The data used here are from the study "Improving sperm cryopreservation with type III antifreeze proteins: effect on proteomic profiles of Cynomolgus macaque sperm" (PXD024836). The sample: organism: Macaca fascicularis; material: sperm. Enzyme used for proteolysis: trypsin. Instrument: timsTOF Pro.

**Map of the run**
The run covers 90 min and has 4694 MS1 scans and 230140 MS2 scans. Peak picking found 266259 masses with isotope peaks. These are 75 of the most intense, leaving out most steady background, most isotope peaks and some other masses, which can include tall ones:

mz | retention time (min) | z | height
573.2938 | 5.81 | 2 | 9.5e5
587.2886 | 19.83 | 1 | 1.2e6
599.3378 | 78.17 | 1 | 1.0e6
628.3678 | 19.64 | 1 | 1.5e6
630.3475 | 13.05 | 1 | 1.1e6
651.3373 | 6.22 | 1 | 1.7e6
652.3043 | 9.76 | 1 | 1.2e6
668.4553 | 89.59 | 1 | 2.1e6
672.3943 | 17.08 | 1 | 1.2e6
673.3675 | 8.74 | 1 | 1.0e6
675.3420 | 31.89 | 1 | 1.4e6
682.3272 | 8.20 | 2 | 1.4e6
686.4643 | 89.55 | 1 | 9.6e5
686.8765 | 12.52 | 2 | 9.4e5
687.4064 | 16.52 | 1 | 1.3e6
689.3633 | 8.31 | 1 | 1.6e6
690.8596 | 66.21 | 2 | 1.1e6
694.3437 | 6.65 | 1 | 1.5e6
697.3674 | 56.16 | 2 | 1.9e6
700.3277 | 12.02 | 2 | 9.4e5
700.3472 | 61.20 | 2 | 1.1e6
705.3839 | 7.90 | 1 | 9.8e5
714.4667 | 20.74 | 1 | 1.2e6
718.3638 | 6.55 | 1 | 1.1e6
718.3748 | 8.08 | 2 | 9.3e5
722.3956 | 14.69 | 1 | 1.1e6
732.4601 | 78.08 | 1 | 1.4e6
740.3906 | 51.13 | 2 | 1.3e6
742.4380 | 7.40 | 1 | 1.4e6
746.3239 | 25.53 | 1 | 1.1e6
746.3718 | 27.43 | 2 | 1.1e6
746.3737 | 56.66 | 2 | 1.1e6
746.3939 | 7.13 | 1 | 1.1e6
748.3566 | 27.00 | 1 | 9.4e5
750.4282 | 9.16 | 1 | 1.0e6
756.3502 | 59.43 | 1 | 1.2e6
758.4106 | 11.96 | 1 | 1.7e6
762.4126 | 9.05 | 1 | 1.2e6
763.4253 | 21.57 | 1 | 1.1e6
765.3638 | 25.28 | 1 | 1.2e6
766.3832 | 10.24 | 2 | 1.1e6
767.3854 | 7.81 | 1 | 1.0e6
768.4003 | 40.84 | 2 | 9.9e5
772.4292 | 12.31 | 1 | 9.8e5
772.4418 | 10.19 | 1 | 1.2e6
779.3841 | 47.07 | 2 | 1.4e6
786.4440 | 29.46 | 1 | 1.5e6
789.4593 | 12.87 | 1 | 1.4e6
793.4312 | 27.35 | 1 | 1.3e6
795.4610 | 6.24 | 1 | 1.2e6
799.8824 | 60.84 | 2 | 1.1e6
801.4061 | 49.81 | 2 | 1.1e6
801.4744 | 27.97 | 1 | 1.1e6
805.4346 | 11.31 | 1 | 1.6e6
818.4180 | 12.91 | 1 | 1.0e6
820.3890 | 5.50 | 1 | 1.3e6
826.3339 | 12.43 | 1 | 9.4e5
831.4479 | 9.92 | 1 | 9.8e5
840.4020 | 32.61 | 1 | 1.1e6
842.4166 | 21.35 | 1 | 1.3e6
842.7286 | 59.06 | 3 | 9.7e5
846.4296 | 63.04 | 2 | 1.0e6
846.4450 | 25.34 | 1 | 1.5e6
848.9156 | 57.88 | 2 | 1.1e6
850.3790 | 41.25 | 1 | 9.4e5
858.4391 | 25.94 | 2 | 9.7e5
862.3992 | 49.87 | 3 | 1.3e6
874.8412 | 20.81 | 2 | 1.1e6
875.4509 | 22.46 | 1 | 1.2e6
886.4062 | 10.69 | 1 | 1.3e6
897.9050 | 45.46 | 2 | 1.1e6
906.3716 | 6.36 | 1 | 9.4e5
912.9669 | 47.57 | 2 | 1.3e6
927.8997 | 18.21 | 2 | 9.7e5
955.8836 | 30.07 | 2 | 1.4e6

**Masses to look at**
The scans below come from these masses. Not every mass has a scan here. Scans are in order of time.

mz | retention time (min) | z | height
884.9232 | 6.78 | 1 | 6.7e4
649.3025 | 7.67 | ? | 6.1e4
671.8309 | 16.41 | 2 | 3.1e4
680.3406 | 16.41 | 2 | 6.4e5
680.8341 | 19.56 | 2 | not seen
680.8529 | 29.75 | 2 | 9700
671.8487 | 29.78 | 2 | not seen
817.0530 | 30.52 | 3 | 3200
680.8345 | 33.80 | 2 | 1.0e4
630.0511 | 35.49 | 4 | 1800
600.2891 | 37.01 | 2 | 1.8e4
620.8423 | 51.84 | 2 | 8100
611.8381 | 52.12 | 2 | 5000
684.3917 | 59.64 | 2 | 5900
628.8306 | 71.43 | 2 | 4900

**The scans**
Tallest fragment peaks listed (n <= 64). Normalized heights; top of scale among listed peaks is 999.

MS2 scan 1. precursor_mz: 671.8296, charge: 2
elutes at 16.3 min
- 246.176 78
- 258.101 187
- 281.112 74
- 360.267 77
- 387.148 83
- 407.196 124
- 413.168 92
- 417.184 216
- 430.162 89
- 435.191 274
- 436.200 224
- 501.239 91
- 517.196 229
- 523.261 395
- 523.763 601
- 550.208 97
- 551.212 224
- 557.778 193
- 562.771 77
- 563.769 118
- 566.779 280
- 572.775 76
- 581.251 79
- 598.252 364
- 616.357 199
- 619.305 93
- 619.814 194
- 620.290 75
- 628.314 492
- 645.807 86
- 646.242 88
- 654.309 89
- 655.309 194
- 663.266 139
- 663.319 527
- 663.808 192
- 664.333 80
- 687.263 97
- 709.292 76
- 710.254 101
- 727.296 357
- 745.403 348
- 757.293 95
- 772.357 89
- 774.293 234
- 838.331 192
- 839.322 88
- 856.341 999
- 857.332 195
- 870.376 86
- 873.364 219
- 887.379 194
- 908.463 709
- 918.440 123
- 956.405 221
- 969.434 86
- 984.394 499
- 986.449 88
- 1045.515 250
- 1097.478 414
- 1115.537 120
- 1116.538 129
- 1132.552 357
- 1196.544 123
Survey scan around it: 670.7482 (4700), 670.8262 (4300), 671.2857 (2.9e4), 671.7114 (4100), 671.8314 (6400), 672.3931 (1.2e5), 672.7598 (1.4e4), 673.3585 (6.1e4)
Fragment ions:
| m/z | ion |
|---|---|
| 246.176 | y2 +VK |
| 616.357 | y5 +EQL |
| 745.403 | y6 +E |
| 908.463 | y7 +Y |
| 1045.515 | y8 +H |
| 523.261 | y8++ |
| 1132.552 | y9 +S |
| 566.779 | y9++ |
| 435.191 | b4 |
| 598.252 | b5 +Y |
| 727.296 | b6 +E |
| 856.341 | b7 +E |
| 984.394 | b8 +Q |
| 1097.478 | b9 +L |
| 1196.544 | b10 +V |
| 1115.537 | y9-NH3 |
| 557.778 | y9-H2O++ |
| 281.112 | b3-NH3 |
| 417.184 | b4-H2O |
| 709.292 | b6-H2O |
| 838.331 | b7-H2O |
| 839.322 | b7-NH3 |
| 407.196 | a4 |
| 956.405 | a8 |
| 663.319 | precursor-NH3++ |
| 387.148 | EEQ internal |
| 501.239 | ISHY internal |
| 517.196 | SHYE internal |
| 550.208 | YEEQ internal |
| 1116.538 | y9-NH3 iso1 |
Best hit: N[Ammonia-loss]ISHYEEQLVK
Estimated probability: 0.75
Not ruled out: none

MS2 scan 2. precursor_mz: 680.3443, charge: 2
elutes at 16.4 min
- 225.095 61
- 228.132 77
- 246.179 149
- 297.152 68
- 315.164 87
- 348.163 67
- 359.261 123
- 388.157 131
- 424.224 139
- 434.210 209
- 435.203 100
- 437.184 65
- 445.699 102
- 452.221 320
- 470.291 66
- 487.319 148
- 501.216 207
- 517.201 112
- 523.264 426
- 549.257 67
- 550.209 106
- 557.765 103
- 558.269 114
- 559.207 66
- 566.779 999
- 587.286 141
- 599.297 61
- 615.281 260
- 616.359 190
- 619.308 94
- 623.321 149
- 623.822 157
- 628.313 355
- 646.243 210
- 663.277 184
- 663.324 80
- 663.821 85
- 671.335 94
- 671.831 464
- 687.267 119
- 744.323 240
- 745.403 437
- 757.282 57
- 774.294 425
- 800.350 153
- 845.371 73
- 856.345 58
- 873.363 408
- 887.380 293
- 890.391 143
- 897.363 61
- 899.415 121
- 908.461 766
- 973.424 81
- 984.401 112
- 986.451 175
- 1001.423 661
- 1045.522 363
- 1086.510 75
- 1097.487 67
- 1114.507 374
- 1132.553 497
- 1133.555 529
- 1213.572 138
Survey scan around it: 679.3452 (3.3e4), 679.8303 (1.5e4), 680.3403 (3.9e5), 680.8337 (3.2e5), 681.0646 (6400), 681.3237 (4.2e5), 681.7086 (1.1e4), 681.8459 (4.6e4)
Fragment ions:
| m/z | ion |
|---|---|
| 246.179 | y2 +VK |
| 359.261 | y3 +L |
| 487.319 | y4 +Q |
| 616.359 | y5 +E |
| 745.403 | y6 +E |
| 908.461 | y7 +Y |
| 1045.522 | y8 +H |
| 523.264 | y8++ |
| 1132.553 | y9 +S |
| 566.779 | y9++ |
| 623.321 | y10++ +I |
| 228.132 | b2 +NI |
| 315.164 | b3 +S |
| 452.221 | b4 +H |
| 615.281 | b5 +Y |
| 744.323 | b6 +E |
| 873.363 | b7 +E |
| 437.184 | b7++ |
| 1001.423 | b8 +Q |
| 501.216 | b8++ |
| 1114.507 | b9 +L |
| 1213.572 | b10 +V |
| 470.291 | y4-NH3 |
| 558.269 | y9-NH3++ |
| 297.152 | b3-H2O |
| 434.210 | b4-H2O |
| 856.345 | b7-NH3 |
| 984.401 | b8-NH3 |
| 1097.487 | b9-NH3 |
| 424.224 | a4 |
| 587.286 | a5 |
| 845.371 | a7 |
| 973.424 | a8 |
| 1086.510 | a9 |
| 671.335 | precursor-H2O++ |
| 671.831 | precursor-NH3++ |
| 225.095 | SH internal |
| 388.157 | SHY internal |
| 517.201 | SHYE internal |
| 550.209 | YEEQ internal |
| 559.207 | HYEE internal |
| 623.822 | y10++ iso1 |
| 1133.555 | y9 iso1 |
Best hit: NISHYEEQLVK
Estimated probability: 0.99
Not ruled out: none

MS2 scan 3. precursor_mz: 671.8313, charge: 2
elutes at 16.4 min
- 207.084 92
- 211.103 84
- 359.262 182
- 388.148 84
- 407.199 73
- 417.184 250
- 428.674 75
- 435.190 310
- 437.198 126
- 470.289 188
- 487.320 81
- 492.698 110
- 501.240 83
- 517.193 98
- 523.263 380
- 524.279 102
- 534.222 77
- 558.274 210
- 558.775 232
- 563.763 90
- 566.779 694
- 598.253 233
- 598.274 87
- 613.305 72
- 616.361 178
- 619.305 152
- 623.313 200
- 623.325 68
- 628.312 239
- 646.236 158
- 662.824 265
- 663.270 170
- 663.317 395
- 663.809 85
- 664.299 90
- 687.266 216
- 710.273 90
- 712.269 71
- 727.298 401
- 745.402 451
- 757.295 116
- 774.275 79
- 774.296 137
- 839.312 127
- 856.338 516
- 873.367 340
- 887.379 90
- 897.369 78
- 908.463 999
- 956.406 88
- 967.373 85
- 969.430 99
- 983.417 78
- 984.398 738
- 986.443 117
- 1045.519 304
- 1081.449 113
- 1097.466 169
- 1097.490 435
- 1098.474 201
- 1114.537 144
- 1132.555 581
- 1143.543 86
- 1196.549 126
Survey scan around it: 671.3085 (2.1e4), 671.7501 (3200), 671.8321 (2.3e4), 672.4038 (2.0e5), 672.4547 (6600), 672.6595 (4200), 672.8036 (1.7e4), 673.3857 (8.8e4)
Relative to scan 2, the neutral mass is about 17.03 Da lighter. The peaks in common include that scan's y5, y6, y7, y8, y8++, y9, y9++ and y10++. Shifted by that mass: scan 2's b2 to 211.103, b4 to 435.190, b5 to 598.253, b6 to 727.298, b7 to 856.338.
Fragment ions:
| m/z | ion |
|---|---|
| 359.262 | y3 +LVK |
| 487.320 | y4 +Q |
| 616.361 | y5 +E |
| 745.402 | y6 +E |
| 908.463 | y7 +Y |
| 1045.519 | y8 +H |
| 523.263 | y8++ |
| 1132.555 | y9 +S |
| 566.779 | y9++ |
| 623.325 | y10++ +I |
| 211.103 | b2 +N[Ammonia-loss]I |
| 435.190 | b4 +SH |
| 598.253 | b5 +Y |
| 727.298 | b6 +E |
| 856.338 | b7 +E |
| 428.674 | b7++ |
| 984.398 | b8 +Q |
| 492.698 | b8++ |
| 1097.490 | b9 +L |
| 1196.549 | b10 +V |
| 470.289 | y4-NH3 |
| 1114.537 | y9-H2O |
| 558.274 | y9-NH3++ |
| 417.184 | b4-H2O |
| 710.273 | b6-NH3 |
| 839.312 | b7-NH3 |
| 967.373 | b8-NH3 |
| 407.199 | a4 |
| 956.406 | a8 |
| 662.824 | precursor-H2O++ |
| 663.317 | precursor-NH3++ |
| 501.240 | ISHY internal |
| 558.775 | y9-NH3++ iso1 |
Best hit: N[Ammonia-loss]ISHYEEQLVK
Estimated probability: 0.90
Not ruled out: none

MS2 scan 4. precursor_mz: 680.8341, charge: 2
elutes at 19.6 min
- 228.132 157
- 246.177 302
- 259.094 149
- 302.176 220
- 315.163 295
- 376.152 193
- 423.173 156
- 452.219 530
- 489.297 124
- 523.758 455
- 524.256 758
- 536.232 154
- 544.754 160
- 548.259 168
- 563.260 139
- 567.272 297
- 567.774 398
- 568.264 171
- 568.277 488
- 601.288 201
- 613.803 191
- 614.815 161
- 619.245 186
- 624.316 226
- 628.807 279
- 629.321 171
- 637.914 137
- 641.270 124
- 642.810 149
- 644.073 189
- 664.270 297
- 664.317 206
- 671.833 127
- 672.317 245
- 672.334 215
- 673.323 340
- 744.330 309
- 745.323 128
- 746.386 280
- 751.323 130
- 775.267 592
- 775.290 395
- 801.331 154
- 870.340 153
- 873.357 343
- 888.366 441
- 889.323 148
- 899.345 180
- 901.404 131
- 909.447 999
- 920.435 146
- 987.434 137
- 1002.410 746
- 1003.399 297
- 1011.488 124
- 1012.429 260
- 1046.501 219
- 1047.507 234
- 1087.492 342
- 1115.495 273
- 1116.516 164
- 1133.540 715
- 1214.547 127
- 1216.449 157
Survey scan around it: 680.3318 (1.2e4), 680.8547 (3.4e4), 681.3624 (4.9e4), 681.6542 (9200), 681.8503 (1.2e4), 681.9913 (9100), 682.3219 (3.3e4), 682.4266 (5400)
Relative to scan 2, this peptide measures about 0.98 Da heavier. The peaks in common include that scan's b2, b3, b4, b6, b7 and y2. Shifted by that mass: that scan's b8 to 1002.410, b9 to 1115.495, b10 to 1214.547, y6 to 746.386, y7 to 909.447.
Fragment ions:
| m/z | ion |
|---|---|
| 246.177 | y2 +VK |
| 746.386 | y6 |
| 909.447 | y7 +Y |
| 1046.501 | y8 +H |
| 523.758 | y8++ |
| 1133.540 | y9 +S |
| 567.272 | y9++ |
| 228.132 | b2 +NI |
| 315.163 | b3 +S |
| 452.219 | b4 +H |
| 744.330 | b6 +YE |
| 873.357 | b7 +E |
| 1002.410 | b8 +Q[Deamidated] |
| 1115.495 | b9 +L |
| 1214.547 | b10 +V |
| 1116.516 | y9-NH3 |
| 614.815 | y10-H2O++ |
| 1087.492 | a9 |
| 671.833 | precursor-H2O++ |
| 672.334 | precursor-NH3++ |
| 567.774 | y9++ iso1 |
| 568.277 | y9++ iso2 |
| 1047.507 | y8 iso1 |
Best hit: NISHYEEQ[Deamidated]LVK
Estimated probability: 0.99
Not ruled out: none

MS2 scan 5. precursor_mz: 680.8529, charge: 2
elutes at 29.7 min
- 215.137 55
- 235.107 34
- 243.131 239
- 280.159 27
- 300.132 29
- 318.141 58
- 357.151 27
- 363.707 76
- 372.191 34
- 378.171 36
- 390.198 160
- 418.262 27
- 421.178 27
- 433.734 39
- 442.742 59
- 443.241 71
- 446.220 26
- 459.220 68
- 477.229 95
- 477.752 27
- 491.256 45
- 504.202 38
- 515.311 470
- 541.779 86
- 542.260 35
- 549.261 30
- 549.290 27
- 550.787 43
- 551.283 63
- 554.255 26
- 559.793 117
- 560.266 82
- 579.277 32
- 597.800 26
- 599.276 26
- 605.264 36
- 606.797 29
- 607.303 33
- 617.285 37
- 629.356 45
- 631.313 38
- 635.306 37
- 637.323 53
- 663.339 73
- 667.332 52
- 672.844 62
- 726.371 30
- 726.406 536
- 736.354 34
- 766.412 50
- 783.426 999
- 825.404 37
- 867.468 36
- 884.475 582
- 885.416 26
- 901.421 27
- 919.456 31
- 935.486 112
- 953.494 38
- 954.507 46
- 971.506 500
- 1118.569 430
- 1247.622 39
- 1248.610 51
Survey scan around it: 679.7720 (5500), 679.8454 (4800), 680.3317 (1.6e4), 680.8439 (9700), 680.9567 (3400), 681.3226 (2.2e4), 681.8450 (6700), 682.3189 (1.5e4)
Fragment ions:
| m/z | ion |
|---|---|
| 418.262 | y4 |
| 515.311 | y5 +P |
| 629.356 | y6 +N |
| 726.406 | y7 +P |
| 363.707 | y7++ |
| 783.426 | y8 +G |
| 884.475 | y9 +T |
| 442.742 | y9++ |
| 971.506 | y10 +S |
| 1118.569 | y11 +F |
| 559.793 | y11++ |
| 1247.622 | y12 +E |
| 243.131 | b2 +LE |
| 390.198 | b3 +F |
| 477.229 | b4 +S |
| 433.734 | y9-H2O++ |
| 953.494 | y10-H2O |
| 550.787 | y11-H2O++ |
| 551.283 | y11-NH3++ |
| 372.191 | b3-H2O |
| 459.220 | b4-H2O |
| 560.266 | b5-H2O |
| 617.285 | b6-H2O |
| 215.137 | a2 |
| 235.107 | FS internal |
Best hit: LEFSTGPNPSIAK
Estimated probability: 0.99
Not ruled out: none

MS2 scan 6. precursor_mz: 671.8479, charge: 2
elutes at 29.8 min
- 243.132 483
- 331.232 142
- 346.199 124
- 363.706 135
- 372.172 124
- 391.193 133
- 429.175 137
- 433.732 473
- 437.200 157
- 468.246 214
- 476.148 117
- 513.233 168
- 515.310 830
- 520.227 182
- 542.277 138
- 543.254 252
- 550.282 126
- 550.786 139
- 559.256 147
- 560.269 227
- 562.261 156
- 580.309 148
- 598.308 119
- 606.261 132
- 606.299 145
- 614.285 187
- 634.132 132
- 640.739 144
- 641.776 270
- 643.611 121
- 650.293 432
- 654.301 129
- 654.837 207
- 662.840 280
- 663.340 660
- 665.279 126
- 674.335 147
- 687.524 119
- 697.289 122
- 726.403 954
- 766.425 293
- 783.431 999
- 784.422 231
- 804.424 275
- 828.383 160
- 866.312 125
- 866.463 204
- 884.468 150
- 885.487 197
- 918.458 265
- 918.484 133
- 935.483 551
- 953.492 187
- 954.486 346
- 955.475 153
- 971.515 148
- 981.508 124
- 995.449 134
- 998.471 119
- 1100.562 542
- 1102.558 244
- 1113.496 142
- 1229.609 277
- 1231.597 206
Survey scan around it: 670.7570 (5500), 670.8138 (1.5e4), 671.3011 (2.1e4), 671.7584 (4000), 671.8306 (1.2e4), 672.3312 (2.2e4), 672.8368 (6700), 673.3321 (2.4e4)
Fragment ions: no ion series assigned
Best hit: not identified

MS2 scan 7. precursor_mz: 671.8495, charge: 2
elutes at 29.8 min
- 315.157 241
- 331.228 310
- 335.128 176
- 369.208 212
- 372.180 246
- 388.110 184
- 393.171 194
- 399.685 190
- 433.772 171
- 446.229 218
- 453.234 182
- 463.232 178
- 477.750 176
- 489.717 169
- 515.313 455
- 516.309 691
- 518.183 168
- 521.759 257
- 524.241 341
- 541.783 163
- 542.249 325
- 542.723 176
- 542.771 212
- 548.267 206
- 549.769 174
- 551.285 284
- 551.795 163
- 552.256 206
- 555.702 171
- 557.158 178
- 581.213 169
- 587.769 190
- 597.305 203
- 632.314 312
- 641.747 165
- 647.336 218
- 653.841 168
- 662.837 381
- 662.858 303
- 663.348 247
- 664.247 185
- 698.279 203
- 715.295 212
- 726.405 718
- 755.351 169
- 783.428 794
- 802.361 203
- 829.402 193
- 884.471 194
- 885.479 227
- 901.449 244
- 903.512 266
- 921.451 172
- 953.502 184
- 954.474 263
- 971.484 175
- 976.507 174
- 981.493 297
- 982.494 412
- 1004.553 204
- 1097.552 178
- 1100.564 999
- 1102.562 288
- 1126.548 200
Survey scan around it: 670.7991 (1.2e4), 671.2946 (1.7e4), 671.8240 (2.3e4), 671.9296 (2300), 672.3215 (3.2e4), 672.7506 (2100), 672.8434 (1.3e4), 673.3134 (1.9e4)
Compared with scan 5, this peptide measures about 18.01 Da lighter. Recurring here: scan 5's y5, y7, y8 and y9. Shifted by that mass: scan 5's y10 to 953.502, y11 to 1100.564.
Fragment ions:
| m/z | ion |
|---|---|
| 331.228 | y3 +IAK |
| 515.313 | y5 +PS |
| 726.405 | y7 +PN |
| 783.428 | y8 +G |
| 884.471 | y9 +T |
| 953.502 | y10 +S[Dehydrated] |
| 1100.564 | y11 +F |
| 541.783 | y11-H2O++ |
| 542.249 | b5-H2O |
| 662.837 | precursor-H2O++ |
| 369.208 | PSIA internal |
Best hit: LEFS[Dehydrated]TGPNPSIAK
Estimated probability: 0.85
Not ruled out: none

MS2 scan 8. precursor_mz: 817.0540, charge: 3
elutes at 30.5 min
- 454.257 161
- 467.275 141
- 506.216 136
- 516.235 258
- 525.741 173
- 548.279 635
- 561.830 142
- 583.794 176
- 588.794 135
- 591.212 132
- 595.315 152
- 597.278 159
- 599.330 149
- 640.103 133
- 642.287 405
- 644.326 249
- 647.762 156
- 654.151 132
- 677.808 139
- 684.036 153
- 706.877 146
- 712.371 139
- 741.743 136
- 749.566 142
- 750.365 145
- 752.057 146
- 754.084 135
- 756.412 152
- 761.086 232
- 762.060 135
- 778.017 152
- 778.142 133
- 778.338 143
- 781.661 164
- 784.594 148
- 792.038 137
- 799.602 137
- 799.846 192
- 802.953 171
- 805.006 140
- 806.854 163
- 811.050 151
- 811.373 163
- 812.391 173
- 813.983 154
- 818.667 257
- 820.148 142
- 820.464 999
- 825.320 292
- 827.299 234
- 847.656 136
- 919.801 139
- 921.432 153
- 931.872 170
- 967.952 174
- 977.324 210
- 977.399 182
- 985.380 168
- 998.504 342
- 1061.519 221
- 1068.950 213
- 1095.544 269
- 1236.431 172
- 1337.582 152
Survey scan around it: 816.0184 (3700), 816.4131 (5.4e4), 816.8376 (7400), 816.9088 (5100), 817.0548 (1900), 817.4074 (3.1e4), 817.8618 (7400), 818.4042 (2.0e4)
Fragment ions:
| m/z | ion |
|---|---|
| 516.235 | y4 |
| 644.326 | y5 +K |
| 998.504 | y8 +PWA |
| 1095.544 | y9 +P |
| 548.279 | y9++ |
| 583.794 | y10++ +A |
| 712.371 | y13++ +GLS |
| 642.287 | b12++ |
| 677.808 | b13++ +A |
| 1337.582 | b13-NH3 |
| 811.050 | precursor-H2O+++ |
| 811.373 | precursor-NH3+++ |
Best hit: SNQAC[Carbamidomethyl]QHLSGLSAPPWAKPEDR
Estimated probability: 0.65
Not ruled out: none

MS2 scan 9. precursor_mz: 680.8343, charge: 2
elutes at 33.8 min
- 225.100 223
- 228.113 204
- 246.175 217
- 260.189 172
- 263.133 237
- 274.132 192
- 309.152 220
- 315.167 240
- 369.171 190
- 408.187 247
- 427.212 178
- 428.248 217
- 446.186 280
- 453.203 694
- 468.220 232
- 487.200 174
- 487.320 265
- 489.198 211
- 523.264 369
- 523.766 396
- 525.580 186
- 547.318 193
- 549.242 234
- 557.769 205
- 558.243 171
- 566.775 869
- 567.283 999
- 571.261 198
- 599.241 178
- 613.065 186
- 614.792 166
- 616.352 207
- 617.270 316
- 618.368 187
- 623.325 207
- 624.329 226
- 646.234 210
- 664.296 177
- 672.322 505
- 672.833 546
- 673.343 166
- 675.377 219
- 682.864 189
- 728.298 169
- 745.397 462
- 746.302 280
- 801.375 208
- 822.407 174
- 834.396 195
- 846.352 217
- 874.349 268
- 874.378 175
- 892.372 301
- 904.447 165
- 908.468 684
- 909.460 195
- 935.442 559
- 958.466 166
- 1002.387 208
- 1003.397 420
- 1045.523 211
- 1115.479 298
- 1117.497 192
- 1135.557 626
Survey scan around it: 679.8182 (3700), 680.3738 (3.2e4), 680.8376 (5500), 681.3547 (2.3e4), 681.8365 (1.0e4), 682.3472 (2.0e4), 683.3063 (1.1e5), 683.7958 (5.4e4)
The same precursor as scan 4, but 14 min later. A modification may sit on another residue here, which would move the fragments between the two sites. Shared peaks include scan 4's b8, b9 and y2.
Fragment ions:
| m/z | ion |
|---|---|
| 246.175 | y2 +VK |
| 487.320 | y4 +QL |
| 616.352 | y5 +E |
| 745.397 | y6 +E |
| 908.468 | y7 +Y |
| 1045.523 | y8 +H |
| 523.264 | y8++ |
| 566.775 | y9++ +S |
| 623.325 | y10++ +I |
| 453.203 | b4 |
| 874.349 | b7 +YEE |
| 1002.387 | b8 +Q |
| 1115.479 | b9 +L |
| 558.243 | b9++ |
| 557.769 | y9-H2O++ |
| 599.241 | b5-NH3 |
| 728.298 | b6-NH3 |
| 549.242 | b9-H2O++ |
| 846.352 | a7 |
| 672.322 | precursor-NH3++ |
| 523.766 | y8++ iso1 |
Best hit: N[Deamidated]ISHYEEQLVK
Estimated probability: 0.99
Not ruled out: none

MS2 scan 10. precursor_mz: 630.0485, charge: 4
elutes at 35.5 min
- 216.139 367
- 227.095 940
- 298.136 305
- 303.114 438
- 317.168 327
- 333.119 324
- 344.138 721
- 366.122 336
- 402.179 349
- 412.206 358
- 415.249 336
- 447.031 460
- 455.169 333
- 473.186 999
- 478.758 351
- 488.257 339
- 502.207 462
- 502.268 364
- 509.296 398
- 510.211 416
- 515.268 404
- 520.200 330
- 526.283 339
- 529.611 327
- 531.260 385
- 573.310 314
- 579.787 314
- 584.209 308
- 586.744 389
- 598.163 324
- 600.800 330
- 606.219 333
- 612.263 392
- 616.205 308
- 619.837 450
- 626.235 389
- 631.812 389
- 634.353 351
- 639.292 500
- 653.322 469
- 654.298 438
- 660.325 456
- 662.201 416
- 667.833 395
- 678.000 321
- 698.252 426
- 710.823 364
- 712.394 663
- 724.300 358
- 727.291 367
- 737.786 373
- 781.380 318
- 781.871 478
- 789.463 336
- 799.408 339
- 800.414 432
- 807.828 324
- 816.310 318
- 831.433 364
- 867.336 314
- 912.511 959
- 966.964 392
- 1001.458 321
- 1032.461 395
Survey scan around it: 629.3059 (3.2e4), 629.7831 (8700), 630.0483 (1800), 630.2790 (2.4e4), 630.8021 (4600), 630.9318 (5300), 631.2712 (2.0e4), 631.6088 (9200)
Fragment ions:
| m/z | ion |
|---|---|
| 712.394 | y6 |
| 912.511 | y8 +LS |
| 667.833 | y12++ |
| 473.186 | b4 |
| 455.169 | b4-H2O |
| 612.263 | b11-NH3++ |
Best hit: LEDDLNEKPEGYDSLSSVHLEK
Estimated probability: 0.60
Not ruled out: none

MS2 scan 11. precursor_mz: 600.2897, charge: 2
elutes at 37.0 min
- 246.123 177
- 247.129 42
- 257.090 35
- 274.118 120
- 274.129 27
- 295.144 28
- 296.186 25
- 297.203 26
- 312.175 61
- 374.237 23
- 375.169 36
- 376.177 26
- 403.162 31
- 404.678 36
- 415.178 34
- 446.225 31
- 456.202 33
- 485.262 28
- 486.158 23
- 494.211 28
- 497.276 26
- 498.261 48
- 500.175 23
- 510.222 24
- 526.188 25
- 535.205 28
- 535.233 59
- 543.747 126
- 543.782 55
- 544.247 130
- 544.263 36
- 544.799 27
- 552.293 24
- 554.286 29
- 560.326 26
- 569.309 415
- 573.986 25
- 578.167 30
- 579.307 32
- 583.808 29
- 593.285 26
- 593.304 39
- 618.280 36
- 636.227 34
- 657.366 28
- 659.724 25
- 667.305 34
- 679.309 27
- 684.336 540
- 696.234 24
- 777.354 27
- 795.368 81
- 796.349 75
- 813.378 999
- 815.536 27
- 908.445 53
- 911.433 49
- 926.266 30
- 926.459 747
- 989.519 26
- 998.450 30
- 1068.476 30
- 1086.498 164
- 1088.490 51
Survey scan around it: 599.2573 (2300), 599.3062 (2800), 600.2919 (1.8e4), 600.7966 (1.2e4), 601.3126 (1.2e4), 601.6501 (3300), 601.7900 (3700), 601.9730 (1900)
Fragment ions:
| m/z | ion |
|---|---|
| 312.175 | y2 +HR |
| 569.309 | y5 +GSI |
| 684.336 | y6 +D |
| 813.378 | y7 +E |
| 926.459 | y8 +I |
| 1086.498 | y9 +C[Carbamidomethyl] |
| 543.747 | y9++ |
| 274.118 | b2 +LC[Carbamidomethyl] |
| 667.305 | y6-NH3 |
| 795.368 | y7-H2O |
| 796.349 | y7-NH3 |
| 908.445 | y8-H2O |
| 1068.476 | y9-H2O |
| 535.233 | y9-NH3++ |
| 246.123 | a2 |
| 403.162 | C[Carbamidomethyl]IE internal |
| 415.178 | IEDG internal |
| 544.247 | y9++ iso1 |
Best hit: LC[Carbamidomethyl]IEDGSIHR
Estimated probability: 0.99
Not ruled out: none

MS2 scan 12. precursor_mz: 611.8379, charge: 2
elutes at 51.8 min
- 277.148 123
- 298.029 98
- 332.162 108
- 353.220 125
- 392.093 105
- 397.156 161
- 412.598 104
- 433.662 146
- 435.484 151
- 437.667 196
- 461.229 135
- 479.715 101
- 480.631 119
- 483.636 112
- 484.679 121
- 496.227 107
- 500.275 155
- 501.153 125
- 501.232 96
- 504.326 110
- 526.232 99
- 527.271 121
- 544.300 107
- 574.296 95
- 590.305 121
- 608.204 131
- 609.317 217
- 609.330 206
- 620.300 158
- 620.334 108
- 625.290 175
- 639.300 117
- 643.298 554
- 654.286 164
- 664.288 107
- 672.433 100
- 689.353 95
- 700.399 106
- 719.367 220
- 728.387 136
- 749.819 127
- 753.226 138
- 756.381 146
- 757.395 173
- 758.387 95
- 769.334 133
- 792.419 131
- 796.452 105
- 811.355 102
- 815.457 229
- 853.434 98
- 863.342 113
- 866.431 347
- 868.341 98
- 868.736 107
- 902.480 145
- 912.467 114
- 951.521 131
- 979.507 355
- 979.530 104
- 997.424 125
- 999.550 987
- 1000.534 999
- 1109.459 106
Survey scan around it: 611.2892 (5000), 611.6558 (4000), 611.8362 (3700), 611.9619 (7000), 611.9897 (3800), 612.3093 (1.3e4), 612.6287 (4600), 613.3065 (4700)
Fragment ions: no ion series assigned
Best hit: no reliable match

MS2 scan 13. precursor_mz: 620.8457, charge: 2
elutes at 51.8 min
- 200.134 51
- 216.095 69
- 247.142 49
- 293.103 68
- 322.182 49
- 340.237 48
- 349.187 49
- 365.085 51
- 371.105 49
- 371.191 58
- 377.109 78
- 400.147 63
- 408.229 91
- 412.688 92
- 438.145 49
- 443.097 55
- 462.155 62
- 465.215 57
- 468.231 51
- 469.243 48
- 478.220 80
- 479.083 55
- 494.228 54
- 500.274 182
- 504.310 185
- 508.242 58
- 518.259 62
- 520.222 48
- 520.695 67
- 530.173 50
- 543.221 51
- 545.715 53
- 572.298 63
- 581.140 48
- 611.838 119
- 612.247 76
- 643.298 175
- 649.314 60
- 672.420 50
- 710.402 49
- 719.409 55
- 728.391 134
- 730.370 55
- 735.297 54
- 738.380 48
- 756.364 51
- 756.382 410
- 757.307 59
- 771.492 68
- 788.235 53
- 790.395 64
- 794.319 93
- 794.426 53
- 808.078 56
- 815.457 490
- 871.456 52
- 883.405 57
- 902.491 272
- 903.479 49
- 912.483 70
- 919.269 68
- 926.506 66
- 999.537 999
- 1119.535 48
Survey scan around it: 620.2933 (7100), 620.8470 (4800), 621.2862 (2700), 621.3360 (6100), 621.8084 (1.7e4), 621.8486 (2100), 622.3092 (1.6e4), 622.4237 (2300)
Fragment ions:
| m/z | ion |
|---|---|
| 504.310 | y4 |
| 815.457 | y7 +PDV |
| 408.229 | y7++ |
| 902.491 | y8 +S |
| 999.537 | y9 +P |
| 500.274 | y9++ |
| 611.838 | precursor-H2O++ |
| 572.298 | PDVFL internal |
| 643.298 | PSPDVF internal |
Best hit: QIPSPDVFLPK
Estimated probability: 0.90
Not ruled out: none

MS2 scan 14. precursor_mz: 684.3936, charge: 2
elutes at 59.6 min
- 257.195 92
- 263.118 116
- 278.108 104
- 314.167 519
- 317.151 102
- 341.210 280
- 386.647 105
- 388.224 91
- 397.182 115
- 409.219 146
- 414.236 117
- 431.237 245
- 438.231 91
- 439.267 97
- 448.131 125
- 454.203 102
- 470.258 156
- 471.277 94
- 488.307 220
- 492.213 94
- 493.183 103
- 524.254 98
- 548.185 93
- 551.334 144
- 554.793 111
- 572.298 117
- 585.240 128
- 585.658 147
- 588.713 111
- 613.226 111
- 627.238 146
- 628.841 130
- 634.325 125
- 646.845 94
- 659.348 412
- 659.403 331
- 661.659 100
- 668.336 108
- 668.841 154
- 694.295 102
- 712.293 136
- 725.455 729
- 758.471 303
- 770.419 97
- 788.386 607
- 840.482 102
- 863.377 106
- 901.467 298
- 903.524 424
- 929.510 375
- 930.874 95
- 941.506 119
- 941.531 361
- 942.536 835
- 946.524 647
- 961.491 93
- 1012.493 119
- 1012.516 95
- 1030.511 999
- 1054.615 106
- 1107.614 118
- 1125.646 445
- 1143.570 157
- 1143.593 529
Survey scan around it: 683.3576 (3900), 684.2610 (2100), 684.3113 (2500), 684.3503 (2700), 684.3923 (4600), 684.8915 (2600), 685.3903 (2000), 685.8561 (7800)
Fragment ions:
| m/z | ion |
|---|---|
| 725.455 | y6 |
| 840.482 | y7 +D |
| 941.531 | y8 +T |
| 1054.615 | y9 +I |
| 1125.646 | y10 +A |
| 314.167 | b3 +LEA |
Best hit: LEAITDPVQLLR
Estimated probability: 0.90
Not ruled out: none

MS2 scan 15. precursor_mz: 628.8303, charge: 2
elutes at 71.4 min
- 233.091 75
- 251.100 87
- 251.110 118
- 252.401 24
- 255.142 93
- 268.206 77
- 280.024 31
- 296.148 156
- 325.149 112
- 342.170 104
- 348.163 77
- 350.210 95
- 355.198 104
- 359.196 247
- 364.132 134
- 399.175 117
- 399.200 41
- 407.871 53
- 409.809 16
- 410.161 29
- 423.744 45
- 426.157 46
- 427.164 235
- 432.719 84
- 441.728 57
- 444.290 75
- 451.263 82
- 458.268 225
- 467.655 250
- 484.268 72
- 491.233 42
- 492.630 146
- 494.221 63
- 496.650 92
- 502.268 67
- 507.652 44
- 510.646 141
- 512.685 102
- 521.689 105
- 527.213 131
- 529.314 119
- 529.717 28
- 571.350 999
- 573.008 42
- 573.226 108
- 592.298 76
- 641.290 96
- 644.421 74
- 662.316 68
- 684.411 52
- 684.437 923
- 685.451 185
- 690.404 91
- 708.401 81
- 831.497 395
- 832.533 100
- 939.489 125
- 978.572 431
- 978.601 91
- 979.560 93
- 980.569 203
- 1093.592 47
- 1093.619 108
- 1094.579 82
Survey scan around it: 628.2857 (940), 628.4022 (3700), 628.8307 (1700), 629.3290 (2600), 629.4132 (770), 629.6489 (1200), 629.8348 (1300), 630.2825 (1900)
Fragment ions:
| m/z | ion |
|---|---|
| 359.196 | y3 +SPR |
| 458.268 | y4 +V |
| 571.350 | y5 +L |
| 684.437 | y6 +L |
| 831.497 | y7 +F |
| 978.572 | y8 +F |
| 1093.592 | y9 +D |
| 426.157 | b3 +YDF |
| 573.226 | b4 +F |
| 255.142 | y2-NH3 |
| 342.170 | y3-NH3 |
| 251.100 | a2 |
Best hit: YDFFLLVSPR
Estimated probability: 0.99
Not ruled out: none

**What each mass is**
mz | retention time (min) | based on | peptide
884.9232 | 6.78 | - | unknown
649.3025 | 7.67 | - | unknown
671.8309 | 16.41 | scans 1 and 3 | N[Ammonia-loss]ISHYEEQLVK
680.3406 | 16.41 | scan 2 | NISHYEEQLVK
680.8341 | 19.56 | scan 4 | NISHYEEQ[Deamidated]LVK
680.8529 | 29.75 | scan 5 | LEFSTGPNPSIAK
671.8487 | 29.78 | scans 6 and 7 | LEFS[Dehydrated]TGPNPSIAK
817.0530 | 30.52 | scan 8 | SNQAC[Carbamidomethyl]QHLSGLSAPPWAKPEDR (uncertain)
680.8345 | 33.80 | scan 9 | N[Deamidated]ISHYEEQLVK
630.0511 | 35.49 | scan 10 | LEDDLNEKPEGYDSLSSVHLEK (uncertain)
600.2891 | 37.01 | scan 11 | LC[Carbamidomethyl]IEDGSIHR
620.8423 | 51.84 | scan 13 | QIPSPDVFLPK
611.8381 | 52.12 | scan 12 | unknown
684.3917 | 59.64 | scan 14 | LEAITDPVQLLR
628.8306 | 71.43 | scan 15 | YDFFLLVSPR